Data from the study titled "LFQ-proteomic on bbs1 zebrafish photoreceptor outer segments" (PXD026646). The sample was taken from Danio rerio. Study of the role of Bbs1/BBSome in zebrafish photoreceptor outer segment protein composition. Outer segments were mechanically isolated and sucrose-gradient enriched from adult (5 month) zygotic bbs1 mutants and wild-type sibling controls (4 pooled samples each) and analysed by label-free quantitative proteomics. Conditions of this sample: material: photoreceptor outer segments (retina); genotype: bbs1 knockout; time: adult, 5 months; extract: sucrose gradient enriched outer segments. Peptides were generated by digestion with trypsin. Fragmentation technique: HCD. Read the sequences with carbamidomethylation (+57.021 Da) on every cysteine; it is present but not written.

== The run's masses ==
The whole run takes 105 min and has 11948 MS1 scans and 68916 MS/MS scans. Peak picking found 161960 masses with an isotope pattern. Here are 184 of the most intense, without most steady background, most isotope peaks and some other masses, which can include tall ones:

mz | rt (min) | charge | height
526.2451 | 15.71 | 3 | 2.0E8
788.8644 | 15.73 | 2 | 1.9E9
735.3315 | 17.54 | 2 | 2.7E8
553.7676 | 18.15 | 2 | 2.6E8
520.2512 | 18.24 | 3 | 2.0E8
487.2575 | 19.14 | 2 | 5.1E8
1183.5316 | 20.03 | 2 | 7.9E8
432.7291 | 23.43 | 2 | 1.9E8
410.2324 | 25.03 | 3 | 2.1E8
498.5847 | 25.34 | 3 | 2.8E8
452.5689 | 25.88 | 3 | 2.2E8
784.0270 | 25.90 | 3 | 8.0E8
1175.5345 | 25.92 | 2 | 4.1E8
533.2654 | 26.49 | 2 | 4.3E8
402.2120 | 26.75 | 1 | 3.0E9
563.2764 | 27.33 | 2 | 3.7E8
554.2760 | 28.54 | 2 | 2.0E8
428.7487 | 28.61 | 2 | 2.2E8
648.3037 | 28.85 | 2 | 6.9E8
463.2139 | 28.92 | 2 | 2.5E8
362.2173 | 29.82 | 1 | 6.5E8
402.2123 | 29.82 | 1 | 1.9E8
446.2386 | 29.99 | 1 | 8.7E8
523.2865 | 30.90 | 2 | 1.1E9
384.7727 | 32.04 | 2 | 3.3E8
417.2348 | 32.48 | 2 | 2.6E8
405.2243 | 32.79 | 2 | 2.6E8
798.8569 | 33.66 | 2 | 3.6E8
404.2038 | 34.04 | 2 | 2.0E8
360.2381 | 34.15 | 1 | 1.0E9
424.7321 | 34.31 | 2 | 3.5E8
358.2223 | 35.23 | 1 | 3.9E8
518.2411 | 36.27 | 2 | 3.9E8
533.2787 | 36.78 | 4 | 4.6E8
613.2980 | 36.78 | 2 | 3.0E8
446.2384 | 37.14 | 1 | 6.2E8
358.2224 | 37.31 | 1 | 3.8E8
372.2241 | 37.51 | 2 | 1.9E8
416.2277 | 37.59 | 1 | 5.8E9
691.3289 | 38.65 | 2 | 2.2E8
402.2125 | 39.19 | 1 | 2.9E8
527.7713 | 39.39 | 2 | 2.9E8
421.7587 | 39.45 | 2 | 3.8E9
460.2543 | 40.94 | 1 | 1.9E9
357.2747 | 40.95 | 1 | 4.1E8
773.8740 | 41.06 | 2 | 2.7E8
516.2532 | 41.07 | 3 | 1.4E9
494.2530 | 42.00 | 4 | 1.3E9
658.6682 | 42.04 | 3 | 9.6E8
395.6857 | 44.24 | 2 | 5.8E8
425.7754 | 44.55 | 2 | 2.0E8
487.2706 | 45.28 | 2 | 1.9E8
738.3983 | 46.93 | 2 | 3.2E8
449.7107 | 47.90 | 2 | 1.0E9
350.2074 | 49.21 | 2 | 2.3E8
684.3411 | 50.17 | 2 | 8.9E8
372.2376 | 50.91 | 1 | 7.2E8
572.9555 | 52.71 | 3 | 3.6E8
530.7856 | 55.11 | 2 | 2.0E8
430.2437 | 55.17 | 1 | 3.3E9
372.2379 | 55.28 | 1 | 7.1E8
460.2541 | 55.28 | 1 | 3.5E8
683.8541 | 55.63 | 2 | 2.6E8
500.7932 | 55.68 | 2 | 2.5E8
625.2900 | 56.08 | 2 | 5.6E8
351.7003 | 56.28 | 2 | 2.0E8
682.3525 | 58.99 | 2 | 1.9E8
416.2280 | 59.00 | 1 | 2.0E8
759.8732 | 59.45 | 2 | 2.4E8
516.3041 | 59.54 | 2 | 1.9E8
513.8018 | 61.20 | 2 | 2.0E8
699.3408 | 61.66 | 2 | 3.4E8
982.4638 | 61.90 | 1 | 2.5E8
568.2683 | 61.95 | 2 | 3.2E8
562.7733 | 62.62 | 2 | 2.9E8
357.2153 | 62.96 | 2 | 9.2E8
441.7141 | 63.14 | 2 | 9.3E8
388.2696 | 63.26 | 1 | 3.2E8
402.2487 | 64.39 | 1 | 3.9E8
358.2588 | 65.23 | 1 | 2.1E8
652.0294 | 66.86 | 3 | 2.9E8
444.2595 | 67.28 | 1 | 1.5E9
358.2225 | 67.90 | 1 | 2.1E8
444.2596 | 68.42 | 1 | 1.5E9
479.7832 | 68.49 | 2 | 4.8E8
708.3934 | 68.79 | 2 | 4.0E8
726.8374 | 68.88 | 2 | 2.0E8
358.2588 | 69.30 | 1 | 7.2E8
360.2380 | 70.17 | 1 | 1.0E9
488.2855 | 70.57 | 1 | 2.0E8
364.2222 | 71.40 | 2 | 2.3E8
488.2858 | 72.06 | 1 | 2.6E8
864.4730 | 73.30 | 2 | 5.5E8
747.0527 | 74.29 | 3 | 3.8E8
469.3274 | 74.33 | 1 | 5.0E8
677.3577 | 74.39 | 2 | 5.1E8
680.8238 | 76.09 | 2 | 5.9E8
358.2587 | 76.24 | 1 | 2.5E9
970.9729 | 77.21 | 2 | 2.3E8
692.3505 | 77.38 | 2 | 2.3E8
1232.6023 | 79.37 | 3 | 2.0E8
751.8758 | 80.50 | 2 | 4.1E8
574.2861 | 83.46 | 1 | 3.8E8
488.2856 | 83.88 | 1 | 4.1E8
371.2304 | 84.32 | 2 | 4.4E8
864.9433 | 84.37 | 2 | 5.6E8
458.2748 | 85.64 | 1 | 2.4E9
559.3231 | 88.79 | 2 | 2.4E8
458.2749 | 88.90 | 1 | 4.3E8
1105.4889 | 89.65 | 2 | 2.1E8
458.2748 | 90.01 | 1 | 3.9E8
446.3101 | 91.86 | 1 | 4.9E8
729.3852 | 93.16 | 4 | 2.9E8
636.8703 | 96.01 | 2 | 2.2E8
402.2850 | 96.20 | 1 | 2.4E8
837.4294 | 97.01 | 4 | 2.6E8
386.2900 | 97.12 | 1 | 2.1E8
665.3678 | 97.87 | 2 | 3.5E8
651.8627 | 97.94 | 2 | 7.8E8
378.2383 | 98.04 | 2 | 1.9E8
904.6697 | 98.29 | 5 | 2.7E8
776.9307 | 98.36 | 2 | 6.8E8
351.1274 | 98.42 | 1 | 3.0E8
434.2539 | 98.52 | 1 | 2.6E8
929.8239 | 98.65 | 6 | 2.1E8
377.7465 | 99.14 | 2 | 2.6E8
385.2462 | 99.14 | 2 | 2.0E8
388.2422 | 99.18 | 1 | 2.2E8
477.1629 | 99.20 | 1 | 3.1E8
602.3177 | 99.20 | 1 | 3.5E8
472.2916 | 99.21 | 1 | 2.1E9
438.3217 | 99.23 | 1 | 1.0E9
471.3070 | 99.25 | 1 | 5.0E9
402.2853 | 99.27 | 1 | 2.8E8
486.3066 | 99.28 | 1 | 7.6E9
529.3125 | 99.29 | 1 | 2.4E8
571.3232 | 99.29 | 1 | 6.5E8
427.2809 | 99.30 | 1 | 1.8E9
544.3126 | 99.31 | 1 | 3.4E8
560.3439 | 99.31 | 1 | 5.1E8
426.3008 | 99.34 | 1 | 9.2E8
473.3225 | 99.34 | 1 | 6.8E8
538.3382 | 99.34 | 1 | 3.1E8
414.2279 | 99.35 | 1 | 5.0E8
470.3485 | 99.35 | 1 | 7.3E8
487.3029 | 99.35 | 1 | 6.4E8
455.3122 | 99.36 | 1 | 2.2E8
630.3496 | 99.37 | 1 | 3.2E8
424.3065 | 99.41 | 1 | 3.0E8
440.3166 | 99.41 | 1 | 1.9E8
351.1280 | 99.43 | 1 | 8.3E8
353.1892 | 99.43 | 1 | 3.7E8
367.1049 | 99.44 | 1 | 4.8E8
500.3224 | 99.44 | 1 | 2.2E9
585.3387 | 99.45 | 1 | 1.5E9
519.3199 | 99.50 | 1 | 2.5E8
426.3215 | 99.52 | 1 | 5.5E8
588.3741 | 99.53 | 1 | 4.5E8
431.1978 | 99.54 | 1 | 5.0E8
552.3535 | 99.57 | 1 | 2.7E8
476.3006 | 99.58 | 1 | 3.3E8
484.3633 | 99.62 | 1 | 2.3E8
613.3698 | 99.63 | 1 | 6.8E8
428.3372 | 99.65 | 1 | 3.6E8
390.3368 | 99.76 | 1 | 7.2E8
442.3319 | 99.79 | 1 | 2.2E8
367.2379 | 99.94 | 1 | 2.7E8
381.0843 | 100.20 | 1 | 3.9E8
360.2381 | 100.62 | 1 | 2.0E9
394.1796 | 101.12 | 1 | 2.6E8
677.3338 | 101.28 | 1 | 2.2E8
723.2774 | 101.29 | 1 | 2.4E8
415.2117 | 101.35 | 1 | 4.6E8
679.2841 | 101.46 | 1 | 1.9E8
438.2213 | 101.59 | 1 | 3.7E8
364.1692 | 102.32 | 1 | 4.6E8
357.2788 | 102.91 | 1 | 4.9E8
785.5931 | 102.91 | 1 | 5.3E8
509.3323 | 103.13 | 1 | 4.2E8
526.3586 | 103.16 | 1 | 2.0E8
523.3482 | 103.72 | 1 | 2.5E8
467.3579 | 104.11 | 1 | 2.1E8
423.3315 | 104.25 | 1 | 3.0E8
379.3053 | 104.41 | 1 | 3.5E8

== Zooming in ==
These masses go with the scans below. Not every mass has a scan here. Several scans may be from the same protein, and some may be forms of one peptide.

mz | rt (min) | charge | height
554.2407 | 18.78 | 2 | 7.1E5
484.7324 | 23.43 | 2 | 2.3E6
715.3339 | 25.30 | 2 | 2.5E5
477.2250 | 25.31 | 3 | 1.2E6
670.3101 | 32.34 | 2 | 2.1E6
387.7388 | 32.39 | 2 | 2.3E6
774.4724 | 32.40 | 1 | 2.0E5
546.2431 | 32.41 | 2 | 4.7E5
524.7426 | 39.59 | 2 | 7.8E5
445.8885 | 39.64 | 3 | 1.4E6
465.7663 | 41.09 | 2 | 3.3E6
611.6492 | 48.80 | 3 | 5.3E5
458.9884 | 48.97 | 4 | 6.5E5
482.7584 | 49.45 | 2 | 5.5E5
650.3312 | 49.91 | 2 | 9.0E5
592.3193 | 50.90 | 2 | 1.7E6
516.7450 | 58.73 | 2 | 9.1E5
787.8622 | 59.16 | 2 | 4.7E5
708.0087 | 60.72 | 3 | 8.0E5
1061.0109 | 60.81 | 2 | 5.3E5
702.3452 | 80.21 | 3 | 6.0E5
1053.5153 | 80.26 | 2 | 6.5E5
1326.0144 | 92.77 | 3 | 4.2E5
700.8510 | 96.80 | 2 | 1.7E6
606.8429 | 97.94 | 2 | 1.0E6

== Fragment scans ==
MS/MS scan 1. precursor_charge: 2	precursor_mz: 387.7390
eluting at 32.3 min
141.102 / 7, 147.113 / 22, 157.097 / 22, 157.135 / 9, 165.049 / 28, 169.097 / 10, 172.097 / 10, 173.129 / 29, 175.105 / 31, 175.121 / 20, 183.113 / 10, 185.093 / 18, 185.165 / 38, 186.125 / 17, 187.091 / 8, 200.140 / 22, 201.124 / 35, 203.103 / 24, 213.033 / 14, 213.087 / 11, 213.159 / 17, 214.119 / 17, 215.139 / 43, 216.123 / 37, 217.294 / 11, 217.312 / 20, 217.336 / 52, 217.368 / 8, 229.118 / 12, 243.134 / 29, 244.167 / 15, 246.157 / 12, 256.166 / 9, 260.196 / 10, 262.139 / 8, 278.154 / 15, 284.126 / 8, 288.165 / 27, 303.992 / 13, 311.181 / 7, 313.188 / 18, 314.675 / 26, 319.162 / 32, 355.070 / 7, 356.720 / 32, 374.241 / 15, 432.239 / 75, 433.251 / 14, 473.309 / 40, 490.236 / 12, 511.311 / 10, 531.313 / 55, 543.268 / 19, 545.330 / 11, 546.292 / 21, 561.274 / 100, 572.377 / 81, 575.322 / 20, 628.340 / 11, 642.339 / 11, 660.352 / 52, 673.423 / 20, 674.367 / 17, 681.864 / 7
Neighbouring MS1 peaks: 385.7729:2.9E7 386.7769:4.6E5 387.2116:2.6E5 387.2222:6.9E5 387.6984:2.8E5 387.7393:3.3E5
Top hit: TTVVNLK
How sure: 0.95
Source protein: CSC1-like protein 2 isoform X2 (tmem63ba, A0A2R8S024)
Matched peaks: y5 (572.377), y4 (473.309), a2 (175.105), b2 (203.103), y1 (147.113), y6 (673.423), b2-18 (185.093), y3 (374.241), y2 (260.196)

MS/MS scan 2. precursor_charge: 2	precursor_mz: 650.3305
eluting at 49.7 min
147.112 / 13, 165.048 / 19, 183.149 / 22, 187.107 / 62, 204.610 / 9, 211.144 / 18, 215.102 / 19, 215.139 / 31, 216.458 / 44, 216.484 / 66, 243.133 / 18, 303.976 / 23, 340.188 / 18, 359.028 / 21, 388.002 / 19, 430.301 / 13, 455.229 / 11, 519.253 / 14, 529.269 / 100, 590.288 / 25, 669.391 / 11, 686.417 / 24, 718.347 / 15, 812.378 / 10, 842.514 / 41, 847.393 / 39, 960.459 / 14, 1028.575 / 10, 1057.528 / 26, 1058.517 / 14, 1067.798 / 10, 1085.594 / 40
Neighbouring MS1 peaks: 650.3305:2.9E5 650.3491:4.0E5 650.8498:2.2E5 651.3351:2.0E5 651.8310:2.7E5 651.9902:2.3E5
Top hit: ELPLEQASDAAR
How sure: 0.99
Source protein: Synaptogyrin (syngr3b, A7E288)
Matched peaks: y10^2 (529.269), y8 (847.393), a2 (215.139), y10 (1057.528), y6 (590.288), b2 (243.133), b3 (340.188), y7 (718.347), y9 (960.459), y5 (519.253)
Looks chimeric with: DVGGEGVQQGLLK, charge 2, m/z 650.35; its peaks: y1 (147.112), b2 (215.102), y4 (430.301), y6 (686.417), y8 (842.514), y10 (1028.575), y11 (1085.594)

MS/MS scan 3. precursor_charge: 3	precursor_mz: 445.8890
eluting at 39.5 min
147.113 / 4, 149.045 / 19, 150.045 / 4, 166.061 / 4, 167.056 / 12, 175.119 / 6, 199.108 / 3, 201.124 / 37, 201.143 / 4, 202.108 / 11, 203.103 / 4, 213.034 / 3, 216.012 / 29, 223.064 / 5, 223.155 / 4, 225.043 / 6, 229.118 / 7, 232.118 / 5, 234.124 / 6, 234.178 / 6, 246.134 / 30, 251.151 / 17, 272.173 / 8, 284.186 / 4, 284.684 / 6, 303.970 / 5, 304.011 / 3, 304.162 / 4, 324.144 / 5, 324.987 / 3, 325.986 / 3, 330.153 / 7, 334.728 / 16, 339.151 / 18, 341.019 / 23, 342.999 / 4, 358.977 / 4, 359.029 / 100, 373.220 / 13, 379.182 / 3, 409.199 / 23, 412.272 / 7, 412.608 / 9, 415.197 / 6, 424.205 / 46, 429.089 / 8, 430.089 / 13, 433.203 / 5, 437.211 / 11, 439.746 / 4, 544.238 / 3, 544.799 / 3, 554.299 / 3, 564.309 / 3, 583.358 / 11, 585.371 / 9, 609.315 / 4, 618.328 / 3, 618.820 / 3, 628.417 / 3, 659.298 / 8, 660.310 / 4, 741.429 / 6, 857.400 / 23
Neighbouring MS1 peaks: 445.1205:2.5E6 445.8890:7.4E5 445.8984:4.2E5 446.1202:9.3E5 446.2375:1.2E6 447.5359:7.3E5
Top hit: DLLHPTPEEER
How sure: 0.99
Source protein: 40S ribosomal protein S27 (rps27.1, Q4VBV2)
Matched peaks: a2 (201.124), y7 (857.400), y5 (659.298), b2 (229.118), y5^2 (330.153), y1 (175.119), y3-18 (415.197), y3 (433.203), y2 (304.162), y4-18 (544.238)

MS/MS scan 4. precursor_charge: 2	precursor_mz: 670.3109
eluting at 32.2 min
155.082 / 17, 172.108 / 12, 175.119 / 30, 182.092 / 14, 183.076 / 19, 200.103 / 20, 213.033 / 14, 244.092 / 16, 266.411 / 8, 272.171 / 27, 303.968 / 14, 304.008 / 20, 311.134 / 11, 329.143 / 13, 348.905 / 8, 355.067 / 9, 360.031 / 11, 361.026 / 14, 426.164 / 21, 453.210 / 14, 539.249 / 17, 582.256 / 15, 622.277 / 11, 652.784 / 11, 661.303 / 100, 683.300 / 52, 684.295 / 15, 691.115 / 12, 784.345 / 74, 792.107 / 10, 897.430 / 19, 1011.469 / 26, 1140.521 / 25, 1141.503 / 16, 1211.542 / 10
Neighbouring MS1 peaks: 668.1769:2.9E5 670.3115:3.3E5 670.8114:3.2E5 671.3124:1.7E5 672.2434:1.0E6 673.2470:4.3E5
Top hit: QAENLTTEYDR
How sure: 0.99
Source protein: Endoplasmic reticulum transmembrane protein (bcap31, Q7ZUJ4)
Matched peaks: parent-18^2 (661.303), y6 (784.345), y5 (683.300), y1 (175.119), y8 (1011.469), y9 (1140.521), b4-17 (426.164), b2 (200.103), b2-17 (183.076), y7 (897.430), b5-17 (539.249), int EN (244.092), y4 (582.256), b2-18 (182.092), y3 (453.210), b3 (329.143), a2 (172.108), b3-18 (311.134), y10 (1211.542)

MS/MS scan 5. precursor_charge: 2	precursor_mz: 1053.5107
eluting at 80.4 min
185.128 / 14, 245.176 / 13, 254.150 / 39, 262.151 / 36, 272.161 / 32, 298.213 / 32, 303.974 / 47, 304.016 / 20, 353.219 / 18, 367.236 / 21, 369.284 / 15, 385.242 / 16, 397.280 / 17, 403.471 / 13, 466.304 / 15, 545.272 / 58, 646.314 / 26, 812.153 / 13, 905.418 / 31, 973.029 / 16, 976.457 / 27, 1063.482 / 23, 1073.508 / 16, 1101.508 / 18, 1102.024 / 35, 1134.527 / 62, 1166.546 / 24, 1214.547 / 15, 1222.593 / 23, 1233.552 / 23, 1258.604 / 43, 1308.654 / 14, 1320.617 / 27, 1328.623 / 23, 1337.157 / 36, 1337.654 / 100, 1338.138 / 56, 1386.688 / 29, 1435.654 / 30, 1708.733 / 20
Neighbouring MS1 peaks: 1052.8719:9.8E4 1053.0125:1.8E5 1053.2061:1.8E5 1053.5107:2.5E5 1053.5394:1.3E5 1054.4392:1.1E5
Top hit: LALVSDADSVASAMQTPADSR as its M+1 isotope
How sure: 0.99
Source protein: CSC1-like protein 2 isoform X2 (tmem63ba, A0A2R8S024)
Matched peaks: y11 (1134.527), y5 (545.272), y2 (262.151), b3 (298.213), y8 (905.418), y14 (1435.654), y9 (976.457), y13 (1320.617), y6 (646.314), y10 (1063.482), y17 (1708.733), b4 (397.280), a4 (369.284), b5-18 (466.304), b2 (185.128)

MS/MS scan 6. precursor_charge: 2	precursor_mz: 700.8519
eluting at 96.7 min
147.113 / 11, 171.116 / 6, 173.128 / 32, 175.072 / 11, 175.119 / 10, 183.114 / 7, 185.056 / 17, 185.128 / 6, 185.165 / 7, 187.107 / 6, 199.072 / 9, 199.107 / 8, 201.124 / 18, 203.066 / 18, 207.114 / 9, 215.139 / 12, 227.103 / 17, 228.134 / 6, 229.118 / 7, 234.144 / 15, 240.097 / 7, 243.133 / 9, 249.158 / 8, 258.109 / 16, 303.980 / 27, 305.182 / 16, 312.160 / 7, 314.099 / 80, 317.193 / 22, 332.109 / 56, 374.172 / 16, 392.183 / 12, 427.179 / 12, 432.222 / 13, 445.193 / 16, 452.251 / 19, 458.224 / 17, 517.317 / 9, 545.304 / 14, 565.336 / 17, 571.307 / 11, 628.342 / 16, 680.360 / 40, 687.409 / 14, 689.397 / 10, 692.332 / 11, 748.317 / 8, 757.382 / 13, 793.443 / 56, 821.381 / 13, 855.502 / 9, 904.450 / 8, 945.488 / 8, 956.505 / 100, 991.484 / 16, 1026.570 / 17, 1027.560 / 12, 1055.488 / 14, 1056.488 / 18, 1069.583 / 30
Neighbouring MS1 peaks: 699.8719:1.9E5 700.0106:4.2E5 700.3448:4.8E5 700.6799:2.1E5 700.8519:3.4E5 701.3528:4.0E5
Top hit: DSELYLDLFASK
How sure: 0.99
Source protein: KH domain-containing, RNA-binding, signal transduction-associated protein 1 (khdrbs1a, Q6NW56)
Matched peaks: y8 (956.505), b3-18 (314.099), y7 (793.443), b3 (332.109), y6 (680.360), y9 (1069.583), y4 (452.251), int LD-28 (201.124), b2 (203.066), y5 (565.336), b2-18 (185.056), b4 (445.193), y3 (305.182), y2 (234.144), int EL-28 (215.139), int YLD (392.183), b4-18 (427.179), parent-17^2 (692.332), y1 (147.113), a2 (175.072), int EL (243.133), int LD (229.118)

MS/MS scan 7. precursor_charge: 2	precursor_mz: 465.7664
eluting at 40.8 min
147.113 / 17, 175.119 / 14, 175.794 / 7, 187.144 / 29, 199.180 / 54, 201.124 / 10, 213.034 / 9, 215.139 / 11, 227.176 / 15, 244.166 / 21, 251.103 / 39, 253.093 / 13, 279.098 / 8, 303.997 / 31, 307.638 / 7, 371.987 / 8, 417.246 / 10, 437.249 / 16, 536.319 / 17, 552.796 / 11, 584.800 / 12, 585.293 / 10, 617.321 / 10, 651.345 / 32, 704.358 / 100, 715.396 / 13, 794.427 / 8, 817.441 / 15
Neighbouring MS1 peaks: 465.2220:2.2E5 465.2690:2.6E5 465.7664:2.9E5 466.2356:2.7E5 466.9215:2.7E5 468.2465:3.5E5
Top hit: LLSAEIER
How sure: 0.90
Source protein: KH domain-containing, RNA-binding, signal transduction-associated protein 1 (khdrbs1a, Q6NW56)
Matched peaks: y6 (704.358), a2 (199.180), b2 (227.176), y7 (817.441), y1 (175.119), y5 (617.321), y3 (417.246)

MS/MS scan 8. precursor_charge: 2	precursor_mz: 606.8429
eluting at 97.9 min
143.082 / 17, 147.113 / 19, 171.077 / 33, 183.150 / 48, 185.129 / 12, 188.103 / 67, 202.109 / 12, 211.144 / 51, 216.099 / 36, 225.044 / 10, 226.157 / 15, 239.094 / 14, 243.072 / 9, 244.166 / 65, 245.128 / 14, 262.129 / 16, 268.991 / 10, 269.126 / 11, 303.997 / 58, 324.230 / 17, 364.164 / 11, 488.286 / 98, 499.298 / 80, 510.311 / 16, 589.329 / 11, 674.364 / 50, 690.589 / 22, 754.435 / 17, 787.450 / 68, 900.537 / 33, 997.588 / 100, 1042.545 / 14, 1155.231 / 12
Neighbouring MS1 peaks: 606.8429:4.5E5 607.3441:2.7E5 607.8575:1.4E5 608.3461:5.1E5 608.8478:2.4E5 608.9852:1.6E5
Top hit: NTPLLWPFPK
How sure: 0.99
Source protein: Uncharacterized protein si:ch211-210c8.6 (si:ch211-210c8.6, A0A8M9PFL7)
Matched peaks: y8 (997.588), y4 (488.286), y8^2 (499.298), y6 (787.450), a2 (188.103), y2 (244.166), int PL (211.144), y5 (674.364), int PL-28 (183.150), b2 (216.099), y7 (900.537), y1 (147.113), int PLL (324.230), int PLLWPF (754.435), int PLLW (510.311), y2-18 (226.157), int PF (245.128)

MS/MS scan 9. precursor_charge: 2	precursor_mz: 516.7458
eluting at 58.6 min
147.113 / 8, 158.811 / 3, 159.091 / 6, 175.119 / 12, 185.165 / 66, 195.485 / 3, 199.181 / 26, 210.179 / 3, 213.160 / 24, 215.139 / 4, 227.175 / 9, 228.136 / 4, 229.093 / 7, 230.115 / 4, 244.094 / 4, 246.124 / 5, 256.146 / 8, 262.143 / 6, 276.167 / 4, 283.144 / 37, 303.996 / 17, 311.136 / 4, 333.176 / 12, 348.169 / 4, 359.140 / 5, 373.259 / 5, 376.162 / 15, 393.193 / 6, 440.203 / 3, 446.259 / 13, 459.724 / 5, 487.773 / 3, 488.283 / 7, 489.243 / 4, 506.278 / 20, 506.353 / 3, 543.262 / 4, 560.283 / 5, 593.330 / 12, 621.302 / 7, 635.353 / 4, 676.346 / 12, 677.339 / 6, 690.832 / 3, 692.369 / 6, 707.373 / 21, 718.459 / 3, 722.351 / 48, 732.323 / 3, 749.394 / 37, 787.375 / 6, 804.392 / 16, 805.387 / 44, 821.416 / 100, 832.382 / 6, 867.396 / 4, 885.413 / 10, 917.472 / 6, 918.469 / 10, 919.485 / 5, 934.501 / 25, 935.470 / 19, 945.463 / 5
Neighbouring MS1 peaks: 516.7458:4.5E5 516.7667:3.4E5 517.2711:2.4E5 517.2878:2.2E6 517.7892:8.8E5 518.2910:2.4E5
Top hit: FYTDLMSR
How sure: 0.99
Source protein: CSC1-like protein 2 isoform X2 (tmem63ba, A0A2R8S024)
Matched peaks: y6 (722.351), a2 (283.144), y4 (506.278), y3-17 (376.162), y1 (175.119), y7 (885.413), y5 (621.302), y3 (393.193), y7-18 (867.396), y4-17 (489.243), b2 (311.136)
Looks chimeric with: ILEGMDVVR, charge 2, m/z 516.28; its peaks: b2 (227.175), y3 (373.259), y4 (488.283), y6 (676.346), y7 (805.387), y8 (918.469)

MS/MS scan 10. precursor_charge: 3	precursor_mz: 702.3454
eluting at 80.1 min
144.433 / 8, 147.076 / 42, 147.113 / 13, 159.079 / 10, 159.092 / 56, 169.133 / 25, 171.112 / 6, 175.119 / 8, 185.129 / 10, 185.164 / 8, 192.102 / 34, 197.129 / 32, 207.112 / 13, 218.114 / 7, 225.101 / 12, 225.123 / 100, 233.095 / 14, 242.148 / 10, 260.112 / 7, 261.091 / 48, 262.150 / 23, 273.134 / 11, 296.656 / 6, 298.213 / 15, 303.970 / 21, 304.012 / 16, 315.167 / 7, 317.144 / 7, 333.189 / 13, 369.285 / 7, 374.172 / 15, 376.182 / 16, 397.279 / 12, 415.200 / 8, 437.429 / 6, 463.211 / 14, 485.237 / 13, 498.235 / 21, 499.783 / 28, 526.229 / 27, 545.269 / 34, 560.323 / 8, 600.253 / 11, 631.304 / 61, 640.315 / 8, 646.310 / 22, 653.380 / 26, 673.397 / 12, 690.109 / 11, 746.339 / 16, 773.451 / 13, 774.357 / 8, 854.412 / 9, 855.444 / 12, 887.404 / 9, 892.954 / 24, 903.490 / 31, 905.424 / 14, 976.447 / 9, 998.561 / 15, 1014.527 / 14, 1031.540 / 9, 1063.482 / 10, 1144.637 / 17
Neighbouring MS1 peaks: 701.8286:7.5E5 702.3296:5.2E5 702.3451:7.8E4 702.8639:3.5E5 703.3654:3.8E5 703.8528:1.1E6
Top hit: LALVSDADSVASAMQTPADSR
How sure: 0.99
Source protein: CSC1-like protein 2 isoform X2 (tmem63ba, A0A2R8S024)
Matched peaks: y5 (545.269), y2 (262.150), y6 (646.310), b3 (298.213), y8 (905.424), b4 (397.279), y5^2 (273.134), y10 (1063.482), b2 (185.129), b9-18 (854.412), y9 (976.447), y8-18 (887.404), y1 (175.119), a4 (369.285)
Looks chimeric with: MELQETIQVWK, charge 2, m/z 702.86; its peaks: y1 (147.113), b2 (261.091), y2 (333.189), b3 (374.172), y5 (673.397), y7 (903.490), y9 (1144.637)

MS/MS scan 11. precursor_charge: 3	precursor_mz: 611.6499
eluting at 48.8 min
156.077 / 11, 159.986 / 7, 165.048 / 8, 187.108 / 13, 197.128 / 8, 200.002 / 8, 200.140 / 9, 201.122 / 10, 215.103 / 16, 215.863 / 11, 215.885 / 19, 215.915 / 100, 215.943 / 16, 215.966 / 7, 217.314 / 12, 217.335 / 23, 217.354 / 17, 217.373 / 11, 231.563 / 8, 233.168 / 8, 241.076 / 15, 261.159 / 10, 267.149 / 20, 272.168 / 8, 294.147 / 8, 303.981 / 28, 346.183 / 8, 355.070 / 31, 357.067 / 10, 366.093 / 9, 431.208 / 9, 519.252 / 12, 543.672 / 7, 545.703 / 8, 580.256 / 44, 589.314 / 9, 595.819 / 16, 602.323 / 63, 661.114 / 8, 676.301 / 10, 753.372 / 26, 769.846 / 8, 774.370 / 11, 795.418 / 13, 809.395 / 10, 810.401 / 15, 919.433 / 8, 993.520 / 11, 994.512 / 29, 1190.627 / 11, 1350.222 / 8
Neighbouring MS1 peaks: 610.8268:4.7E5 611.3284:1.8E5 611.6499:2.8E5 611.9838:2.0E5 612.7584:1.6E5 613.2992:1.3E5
Top hit: VDLSNNPVAIEHIHM[+15.9949]K
How sure: 0.90
Source protein: Endoplasmic reticulum transmembrane protein (bcap31, Q7ZUJ4)
Matched peaks: y8 (994.512), y13^2 (753.372), y10^2 (595.819), b2 (215.103), y6 (810.401), a2 (187.108), y10 (1190.627), y3 (431.208), y2 (294.147)

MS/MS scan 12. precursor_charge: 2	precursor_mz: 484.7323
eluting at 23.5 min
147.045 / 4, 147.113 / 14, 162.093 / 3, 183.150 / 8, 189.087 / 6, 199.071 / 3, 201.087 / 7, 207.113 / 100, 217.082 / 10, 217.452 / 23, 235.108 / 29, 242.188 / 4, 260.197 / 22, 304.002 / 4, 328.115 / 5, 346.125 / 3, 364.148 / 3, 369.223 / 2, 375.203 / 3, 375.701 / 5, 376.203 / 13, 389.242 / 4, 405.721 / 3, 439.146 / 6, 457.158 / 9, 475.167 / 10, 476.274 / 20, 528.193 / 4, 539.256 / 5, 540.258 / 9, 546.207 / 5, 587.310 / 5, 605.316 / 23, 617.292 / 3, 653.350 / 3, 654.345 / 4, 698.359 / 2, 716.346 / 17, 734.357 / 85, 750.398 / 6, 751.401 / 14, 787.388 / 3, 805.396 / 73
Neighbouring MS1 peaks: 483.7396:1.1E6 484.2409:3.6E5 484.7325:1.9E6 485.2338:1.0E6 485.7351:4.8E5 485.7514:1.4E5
Top hit: YAEESEIK
How sure: 0.99
Source protein: CSC1-like protein 2 isoform X2 (tmem63ba, A0A2R8S024)
Matched peaks: a2 (207.113), y6 (734.357), y7 (805.396), b2 (235.108), y5 (605.316), y2 (260.197), y4 (476.274), y6-18 (716.346), y1 (147.113), int ES (217.082), int EESE (475.167), int AE (201.087), int ES-28 (189.087), int EES-18 (328.115), y5-18 (587.310), y3 (389.242), y2-18 (242.188), b3 (364.148), int ES-18 (199.071), int EES (346.125), y7-18 (787.388)

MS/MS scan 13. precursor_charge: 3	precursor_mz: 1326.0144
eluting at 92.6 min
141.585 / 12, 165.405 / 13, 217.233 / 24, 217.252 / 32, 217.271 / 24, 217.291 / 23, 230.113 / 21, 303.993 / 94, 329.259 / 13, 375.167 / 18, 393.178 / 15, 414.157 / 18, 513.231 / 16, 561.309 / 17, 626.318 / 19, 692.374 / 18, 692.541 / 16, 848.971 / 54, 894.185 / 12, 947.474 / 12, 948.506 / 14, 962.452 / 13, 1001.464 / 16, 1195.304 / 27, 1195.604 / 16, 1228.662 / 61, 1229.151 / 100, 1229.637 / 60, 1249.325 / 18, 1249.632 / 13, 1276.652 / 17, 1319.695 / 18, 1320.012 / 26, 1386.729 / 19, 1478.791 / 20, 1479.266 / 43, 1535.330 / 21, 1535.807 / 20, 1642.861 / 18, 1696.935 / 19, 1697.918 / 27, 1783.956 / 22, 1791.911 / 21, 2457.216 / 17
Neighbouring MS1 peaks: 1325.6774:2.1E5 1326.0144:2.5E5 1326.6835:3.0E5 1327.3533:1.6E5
Top hit: QTYPSNDVIGQTTIPVN[+0.9840]AYQSPPLIETVETRPPGYK as its M+1 isotope
How sure: 0.55
Also possible: QTYPSNDVIGQTTIPVNAYQSPPLIETVETRPPGYK as its M+2 isotope 0.15; QTYPSNDVIGQTTIPVNAYQ[+0.9840]SPPLIETVETRPPGYK as its M+1 isotope 0.15
Source protein: Synaptogyrin (syngr3b, A7E288)
Matched peaks for the first candidate: y22^2 (1229.151), y15^2 (848.971), y27^2 (1479.266), parent-17^3 (1320.012), y16 (1783.956), y33^2 (1791.911), b2 (230.113), y28^2 (1535.807), int PSNDVI (626.318), y25^2 (1386.729), y15 (1696.935), b3-18 (375.167), y30^2 (1642.861), y11 (1276.652), y5 (561.309), b9-17 (1001.464), int PSNDV (513.231), b3 (393.178)

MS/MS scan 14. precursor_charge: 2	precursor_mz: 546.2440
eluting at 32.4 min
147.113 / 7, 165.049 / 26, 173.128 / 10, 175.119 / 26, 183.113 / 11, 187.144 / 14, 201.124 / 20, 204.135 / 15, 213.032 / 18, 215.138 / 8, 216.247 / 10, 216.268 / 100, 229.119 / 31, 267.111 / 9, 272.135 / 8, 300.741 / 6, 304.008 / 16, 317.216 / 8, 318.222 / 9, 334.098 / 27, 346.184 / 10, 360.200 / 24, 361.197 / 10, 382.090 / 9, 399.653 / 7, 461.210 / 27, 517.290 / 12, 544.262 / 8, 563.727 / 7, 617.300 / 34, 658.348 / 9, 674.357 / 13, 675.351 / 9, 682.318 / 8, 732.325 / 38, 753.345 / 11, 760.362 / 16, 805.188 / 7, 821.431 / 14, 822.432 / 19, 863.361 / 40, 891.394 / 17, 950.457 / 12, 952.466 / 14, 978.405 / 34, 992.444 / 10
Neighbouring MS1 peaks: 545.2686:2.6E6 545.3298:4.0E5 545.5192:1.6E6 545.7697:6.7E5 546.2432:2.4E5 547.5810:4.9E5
Top hit: IDMDGVDNGR
How sure: 0.99
Source protein: CSC1-like protein 2 isoform X2 (tmem63ba, A0A2R8S024)
Matched peaks: y8 (863.361), y7 (732.325), y6 (617.300), b2 (229.119), y4 (461.210), y1 (175.119), a2 (201.124), y3 (346.184)

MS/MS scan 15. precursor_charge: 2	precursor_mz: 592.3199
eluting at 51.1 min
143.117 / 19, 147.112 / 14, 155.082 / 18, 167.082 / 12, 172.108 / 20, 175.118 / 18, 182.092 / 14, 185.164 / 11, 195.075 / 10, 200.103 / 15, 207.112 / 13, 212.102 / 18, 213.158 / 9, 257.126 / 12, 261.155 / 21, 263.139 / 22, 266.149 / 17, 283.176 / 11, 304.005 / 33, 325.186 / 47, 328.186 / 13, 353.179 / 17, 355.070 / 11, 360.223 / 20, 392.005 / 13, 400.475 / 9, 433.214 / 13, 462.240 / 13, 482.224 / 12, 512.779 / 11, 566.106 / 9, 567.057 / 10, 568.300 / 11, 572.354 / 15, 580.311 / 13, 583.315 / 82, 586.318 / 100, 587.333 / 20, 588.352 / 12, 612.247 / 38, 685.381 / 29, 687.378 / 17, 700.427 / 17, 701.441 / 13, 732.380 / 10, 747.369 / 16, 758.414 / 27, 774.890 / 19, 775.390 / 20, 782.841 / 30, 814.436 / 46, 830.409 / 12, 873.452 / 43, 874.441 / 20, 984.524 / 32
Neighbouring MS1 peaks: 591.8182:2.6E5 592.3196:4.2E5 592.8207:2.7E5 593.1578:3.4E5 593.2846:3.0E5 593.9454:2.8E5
Top hit: QAGIEVPEVGGK
How sure: 0.99
Source protein: Endoplasmic reticulum transmembrane protein (bcap31, Q7ZUJ4)
Matched peaks: y6 (586.318), parent-18^2 (583.315), y8 (814.436), y10 (984.524), y7 (685.381), y3 (261.155), a2 (172.108), y4 (360.223), b4-17 (353.179), b2 (200.103), y1 (147.112), b2-18 (182.092), b6-18 (580.311), b5-17 (482.224), b3 (257.126), y6-18 (568.300)

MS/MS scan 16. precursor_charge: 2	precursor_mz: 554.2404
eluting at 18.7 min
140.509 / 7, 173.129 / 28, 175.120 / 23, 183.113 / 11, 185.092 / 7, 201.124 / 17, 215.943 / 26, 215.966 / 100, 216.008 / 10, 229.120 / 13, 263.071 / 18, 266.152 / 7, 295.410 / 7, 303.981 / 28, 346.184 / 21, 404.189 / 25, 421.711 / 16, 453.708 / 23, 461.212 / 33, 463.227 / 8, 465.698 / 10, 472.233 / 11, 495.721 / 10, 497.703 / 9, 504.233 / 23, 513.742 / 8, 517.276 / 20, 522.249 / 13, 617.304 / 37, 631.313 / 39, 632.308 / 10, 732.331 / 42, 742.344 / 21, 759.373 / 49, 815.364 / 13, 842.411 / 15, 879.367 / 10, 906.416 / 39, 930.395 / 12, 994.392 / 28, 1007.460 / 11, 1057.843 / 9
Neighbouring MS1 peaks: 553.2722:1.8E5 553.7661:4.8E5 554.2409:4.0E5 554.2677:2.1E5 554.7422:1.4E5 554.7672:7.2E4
Relative to scan 14, this peptide measures about 15.99 Da heavier. The peaks in common include scan 14's b2, y1, y3, y4, y6 and y7. Moved by the same mass: that scan's y8 to 879.367.
Top hit: IDM[+15.9949]DGVDNGR
How sure: 0.99
Source protein: CSC1-like protein 2 isoform X2 (tmem63ba, A0A2R8S024)
Matched peaks: y7 (732.331), y6 (617.304), y4 (461.212), y9 (994.392), y1 (175.120), y3 (346.184), a2 (201.124), y8-64 (815.364), b2 (229.120), y9-64 (930.395), y8 (879.367), y9-64^2 (465.698), y9^2 (497.703)
Looks chimeric with: VTM[+15.9949]QNLNDR, charge 2, m/z 553.77; its peaks: y3 (404.189), y4 (517.276), y6 (759.373), y7 (906.416), y8 (1007.460)

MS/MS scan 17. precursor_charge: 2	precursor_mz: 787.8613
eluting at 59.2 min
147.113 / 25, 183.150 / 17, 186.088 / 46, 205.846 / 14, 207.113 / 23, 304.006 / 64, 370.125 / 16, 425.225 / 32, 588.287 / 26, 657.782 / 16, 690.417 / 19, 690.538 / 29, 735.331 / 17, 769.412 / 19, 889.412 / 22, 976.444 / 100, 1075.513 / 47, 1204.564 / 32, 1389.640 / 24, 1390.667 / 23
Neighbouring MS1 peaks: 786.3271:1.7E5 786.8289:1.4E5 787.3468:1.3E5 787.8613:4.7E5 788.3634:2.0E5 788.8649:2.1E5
Top hit: GQGQEVSSDVYFMK
How sure: 0.99
Source protein: Ubiquitin carboxyl-terminal hydrolase (uchl3, Q504C0)
Matched peaks: y8 (976.444), y9 (1075.513), b2 (186.088), y3 (425.225), y10 (1204.564), y4 (588.287), y1 (147.113), y12 (1389.640), y7 (889.412)

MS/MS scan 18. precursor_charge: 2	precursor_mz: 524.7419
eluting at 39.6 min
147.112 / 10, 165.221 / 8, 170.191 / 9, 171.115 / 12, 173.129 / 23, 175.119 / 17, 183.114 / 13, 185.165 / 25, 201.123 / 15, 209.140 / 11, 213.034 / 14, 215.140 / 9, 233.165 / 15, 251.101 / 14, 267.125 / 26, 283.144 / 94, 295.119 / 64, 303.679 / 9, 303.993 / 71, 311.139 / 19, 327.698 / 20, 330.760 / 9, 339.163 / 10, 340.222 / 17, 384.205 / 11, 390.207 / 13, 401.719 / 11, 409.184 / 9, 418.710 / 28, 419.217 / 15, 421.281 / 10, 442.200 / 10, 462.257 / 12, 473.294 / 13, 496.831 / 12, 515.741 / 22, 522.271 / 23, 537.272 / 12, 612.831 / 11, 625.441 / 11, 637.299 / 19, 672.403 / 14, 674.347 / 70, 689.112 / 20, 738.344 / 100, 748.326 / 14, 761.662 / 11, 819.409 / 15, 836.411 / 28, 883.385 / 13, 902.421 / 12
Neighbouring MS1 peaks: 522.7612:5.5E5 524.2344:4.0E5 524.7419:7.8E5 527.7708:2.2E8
Compared with scan 9, the neutral mass is about 15.99 Da heavier. Recurring here: that scan's b2 and y1. Moved by the same mass: scan 9's y3 to 409.184, y4 to 522.271, y5 to 637.299, y6 to 738.344.
Top hit: FYTDLM[+15.9949]SR
How sure: 0.99
Source protein: CSC1-like protein 2 isoform X2 (tmem63ba, A0A2R8S024)
Matched peaks: y6 (738.344), a2 (283.144), y6-64 (674.347), y4 (522.271), parent-18^2 (515.741), y5 (637.299), b2 (311.139), y1 (175.119), y7-18^2 (442.200), y3 (409.184)

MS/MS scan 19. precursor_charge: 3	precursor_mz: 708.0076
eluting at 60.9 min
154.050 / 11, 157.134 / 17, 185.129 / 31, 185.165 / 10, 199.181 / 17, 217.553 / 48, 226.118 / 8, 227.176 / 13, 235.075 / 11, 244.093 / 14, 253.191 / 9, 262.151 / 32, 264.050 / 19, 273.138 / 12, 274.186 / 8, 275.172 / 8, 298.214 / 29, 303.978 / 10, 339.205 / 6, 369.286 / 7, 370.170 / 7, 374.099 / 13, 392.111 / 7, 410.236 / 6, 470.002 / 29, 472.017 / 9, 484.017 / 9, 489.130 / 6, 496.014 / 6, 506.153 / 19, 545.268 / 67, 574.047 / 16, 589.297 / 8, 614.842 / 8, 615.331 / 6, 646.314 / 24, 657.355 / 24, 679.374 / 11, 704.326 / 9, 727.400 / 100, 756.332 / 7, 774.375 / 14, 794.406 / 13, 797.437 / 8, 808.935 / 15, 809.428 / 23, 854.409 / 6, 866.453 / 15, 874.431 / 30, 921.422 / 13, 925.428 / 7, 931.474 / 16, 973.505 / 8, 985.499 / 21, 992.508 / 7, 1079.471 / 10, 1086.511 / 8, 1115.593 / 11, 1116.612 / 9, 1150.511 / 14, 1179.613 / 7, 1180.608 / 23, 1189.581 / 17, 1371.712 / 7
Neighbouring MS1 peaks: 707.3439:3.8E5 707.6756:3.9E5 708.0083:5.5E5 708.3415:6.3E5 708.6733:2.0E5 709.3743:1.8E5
Top hit: LALVSDADSVASAM[+15.9949]QTPADSR as its M+1 isotope
How sure: 0.90
Source protein: CSC1-like protein 2 isoform X2 (tmem63ba, A0A2R8S024)
Matched peaks: y5 (545.268), y2 (262.151), b2 (185.129), b3 (298.214), y6 (646.314), a2 (157.134), y11 (1150.511), y7 (774.375), y8 (921.422), y5^2 (273.138), y10 (1079.471), y11-64 (1086.511)

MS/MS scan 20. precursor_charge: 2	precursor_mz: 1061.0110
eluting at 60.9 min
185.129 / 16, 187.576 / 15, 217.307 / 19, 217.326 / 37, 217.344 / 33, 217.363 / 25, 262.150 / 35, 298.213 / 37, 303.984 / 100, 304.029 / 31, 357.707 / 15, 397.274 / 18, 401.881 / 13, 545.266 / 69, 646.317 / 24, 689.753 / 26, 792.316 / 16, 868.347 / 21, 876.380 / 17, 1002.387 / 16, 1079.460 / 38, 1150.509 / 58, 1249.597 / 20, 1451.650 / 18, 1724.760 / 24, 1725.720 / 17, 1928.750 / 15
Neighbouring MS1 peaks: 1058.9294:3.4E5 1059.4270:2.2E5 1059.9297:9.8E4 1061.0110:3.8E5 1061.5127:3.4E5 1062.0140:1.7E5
Relative to scan 10, the neutral mass is about 15.99 Da heavier. Shared peaks include that scan's b2, b3, b4, y2, y5 and y6. Moved by the same mass: that scan's y10 to 1079.460.
Top hit: LALVSDADSVASAM[+15.9949]QTPADSR
How sure: 0.99
Source protein: CSC1-like protein 2 isoform X2 (tmem63ba, A0A2R8S024)
Matched peaks: y5 (545.266), y11 (1150.509), y10 (1079.460), b3 (298.213), y2 (262.150), y6 (646.317), y17 (1724.760), y12 (1249.597), y14 (1451.650), b4 (397.274), b2 (185.129)

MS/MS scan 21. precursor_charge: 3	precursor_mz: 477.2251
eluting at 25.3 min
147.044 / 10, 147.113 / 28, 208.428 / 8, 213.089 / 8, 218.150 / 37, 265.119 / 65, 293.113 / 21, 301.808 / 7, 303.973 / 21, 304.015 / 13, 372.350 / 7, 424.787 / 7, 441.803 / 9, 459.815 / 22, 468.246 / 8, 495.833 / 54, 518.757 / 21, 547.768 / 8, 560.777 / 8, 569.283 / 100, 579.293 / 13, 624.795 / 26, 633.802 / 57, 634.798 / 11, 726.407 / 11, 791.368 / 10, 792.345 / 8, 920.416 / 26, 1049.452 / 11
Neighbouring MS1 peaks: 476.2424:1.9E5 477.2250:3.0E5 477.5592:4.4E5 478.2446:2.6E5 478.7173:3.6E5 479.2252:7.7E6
Top hit: YETFRQEEEAK
How sure: 0.90
Source protein: Ubiquitin carboxyl-terminal hydrolase (uchl3, Q504C0)
Matched peaks: y9^2 (569.283), a2 (265.119), y10^2 (633.802), y2 (218.150), y1 (147.113), y10-18^2 (624.795), b2 (293.113), y8^2 (518.757)

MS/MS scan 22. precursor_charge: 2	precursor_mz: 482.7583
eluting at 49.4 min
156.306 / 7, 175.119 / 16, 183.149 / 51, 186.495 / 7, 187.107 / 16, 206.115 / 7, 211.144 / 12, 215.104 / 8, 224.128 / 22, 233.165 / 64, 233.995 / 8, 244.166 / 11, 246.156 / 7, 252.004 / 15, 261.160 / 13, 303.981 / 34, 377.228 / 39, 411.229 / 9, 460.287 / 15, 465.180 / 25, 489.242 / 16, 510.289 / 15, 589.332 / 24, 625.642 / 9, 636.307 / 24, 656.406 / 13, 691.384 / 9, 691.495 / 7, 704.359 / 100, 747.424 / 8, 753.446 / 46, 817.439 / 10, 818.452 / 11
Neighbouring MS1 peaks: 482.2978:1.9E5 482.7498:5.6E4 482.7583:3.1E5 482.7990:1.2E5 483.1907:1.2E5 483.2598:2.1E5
Top hit: FLDEATIR
How sure: 0.99
Source protein: CSC1-like protein 2 isoform X2 (tmem63ba, A0A2R8S024)
Matched peaks: y6 (704.359), a2 (233.165), y5 (589.332), y1 (175.119), y4 (460.287), b2 (261.160), y7 (817.439)

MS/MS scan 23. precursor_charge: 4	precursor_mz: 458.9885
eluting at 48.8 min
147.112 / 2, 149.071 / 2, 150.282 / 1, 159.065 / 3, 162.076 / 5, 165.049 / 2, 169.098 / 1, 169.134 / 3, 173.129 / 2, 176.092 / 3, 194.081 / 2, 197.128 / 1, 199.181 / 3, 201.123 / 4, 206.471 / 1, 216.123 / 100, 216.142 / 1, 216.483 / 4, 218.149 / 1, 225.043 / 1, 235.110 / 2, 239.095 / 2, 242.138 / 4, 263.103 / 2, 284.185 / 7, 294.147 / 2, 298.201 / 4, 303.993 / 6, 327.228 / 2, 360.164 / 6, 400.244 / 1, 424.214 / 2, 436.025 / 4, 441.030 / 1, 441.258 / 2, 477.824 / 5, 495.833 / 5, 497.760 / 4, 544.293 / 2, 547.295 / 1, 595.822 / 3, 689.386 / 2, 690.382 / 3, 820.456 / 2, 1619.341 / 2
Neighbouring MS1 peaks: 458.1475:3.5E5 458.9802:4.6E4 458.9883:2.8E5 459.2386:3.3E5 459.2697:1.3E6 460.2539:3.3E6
Top hit: VDLSNNPVAIEHIHM[+15.9949]K
How sure: 0.90
Source protein: Endoplasmic reticulum transmembrane protein (bcap31, Q7ZUJ4)
Matched peaks: y8^2 (497.760), y10^2 (595.822), y4 (544.293), y1 (147.112), y2 (294.147), y9^2 (547.295)

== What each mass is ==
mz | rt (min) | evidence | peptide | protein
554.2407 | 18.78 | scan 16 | IDM[+15.9949]DGVDNGR | tmem63ba
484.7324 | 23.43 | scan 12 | YAEESEIK | tmem63ba
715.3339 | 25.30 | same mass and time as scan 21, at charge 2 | YETFRQEEEAK | uchl3
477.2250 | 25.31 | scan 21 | YETFRQEEEAK | uchl3
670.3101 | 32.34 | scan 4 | QAENLTTEYDR | bcap31
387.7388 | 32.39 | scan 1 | TTVVNLK | tmem63ba
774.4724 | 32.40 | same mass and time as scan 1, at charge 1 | TTVVNLK | tmem63ba
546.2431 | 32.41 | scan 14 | IDMDGVDNGR | tmem63ba
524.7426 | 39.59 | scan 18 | FYTDLM[+15.9949]SR | tmem63ba
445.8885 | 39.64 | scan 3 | DLLHPTPEEER | rps27.1
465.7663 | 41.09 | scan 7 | LLSAEIER | khdrbs1a
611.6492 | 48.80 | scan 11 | VDLSNNPVAIEHIHM[+15.9949]K | bcap31
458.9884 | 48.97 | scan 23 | VDLSNNPVAIEHIHM[+15.9949]K | bcap31
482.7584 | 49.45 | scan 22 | FLDEATIR | tmem63ba
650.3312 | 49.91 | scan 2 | ELPLEQASDAAR | syngr3b
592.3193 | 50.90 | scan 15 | QAGIEVPEVGGK | bcap31
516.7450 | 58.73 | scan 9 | FYTDLMSR | tmem63ba
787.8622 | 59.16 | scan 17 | GQGQEVSSDVYFMK | uchl3
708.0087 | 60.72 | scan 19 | LALVSDADSVASAM[+15.9949]QTPADSR as its M+1 isotope | tmem63ba
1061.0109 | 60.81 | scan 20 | LALVSDADSVASAM[+15.9949]QTPADSR | tmem63ba
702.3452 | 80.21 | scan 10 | LALVSDADSVASAMQTPADSR | tmem63ba
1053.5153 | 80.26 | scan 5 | LALVSDADSVASAMQTPADSR as its M+1 isotope | tmem63ba
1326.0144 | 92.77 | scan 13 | QTYPSNDVIGQTTIPVN[+0.9840]AYQSPPLIETVETRPPGYK as its M+1 isotope (uncertain) | syngr3b
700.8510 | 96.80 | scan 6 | DSELYLDLFASK | khdrbs1a
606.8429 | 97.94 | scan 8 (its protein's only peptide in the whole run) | NTPLLWPFPK | si:ch211-210c8.6 (rests on one peptide)

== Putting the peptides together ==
- Scans 1, 5, 9, 10, 12, 14, 16, 18, 19, 20 and 22: 6 peptides of CSC1-like protein 2 isoform X2 (tmem63ba, A0A2R8S024). These scans cover residues 67-87, 182-188, 239-246, 286-293, 538-545 and 732-741 of its 802 residues.
- Scans 2 and 13: 2 peptides of Synaptogyrin (syngr3b, A7E288). These scans cover residues 137-148 and 193-228 of its 233 residues.
- Scans 4, 11, 15 and 23: 3 peptides of Endoplasmic reticulum transmembrane protein (bcap31, Q7ZUJ4). These scans cover residues 79-94, 162-173 and 216-226 of its 247 residues.
- Scans 6 and 7: 2 peptides of KH domain-containing, RNA-binding, signal transduction-associated protein 1 (khdrbs1a, Q6NW56). These scans cover residues 38-45 and 54-65 of its 370 residues.
- Scans 17 and 21: 2 peptides of Ubiquitin carboxyl-terminal hydrolase (uchl3, Q504C0). These scans cover residues 62-72 and 75-88 of its 230 residues.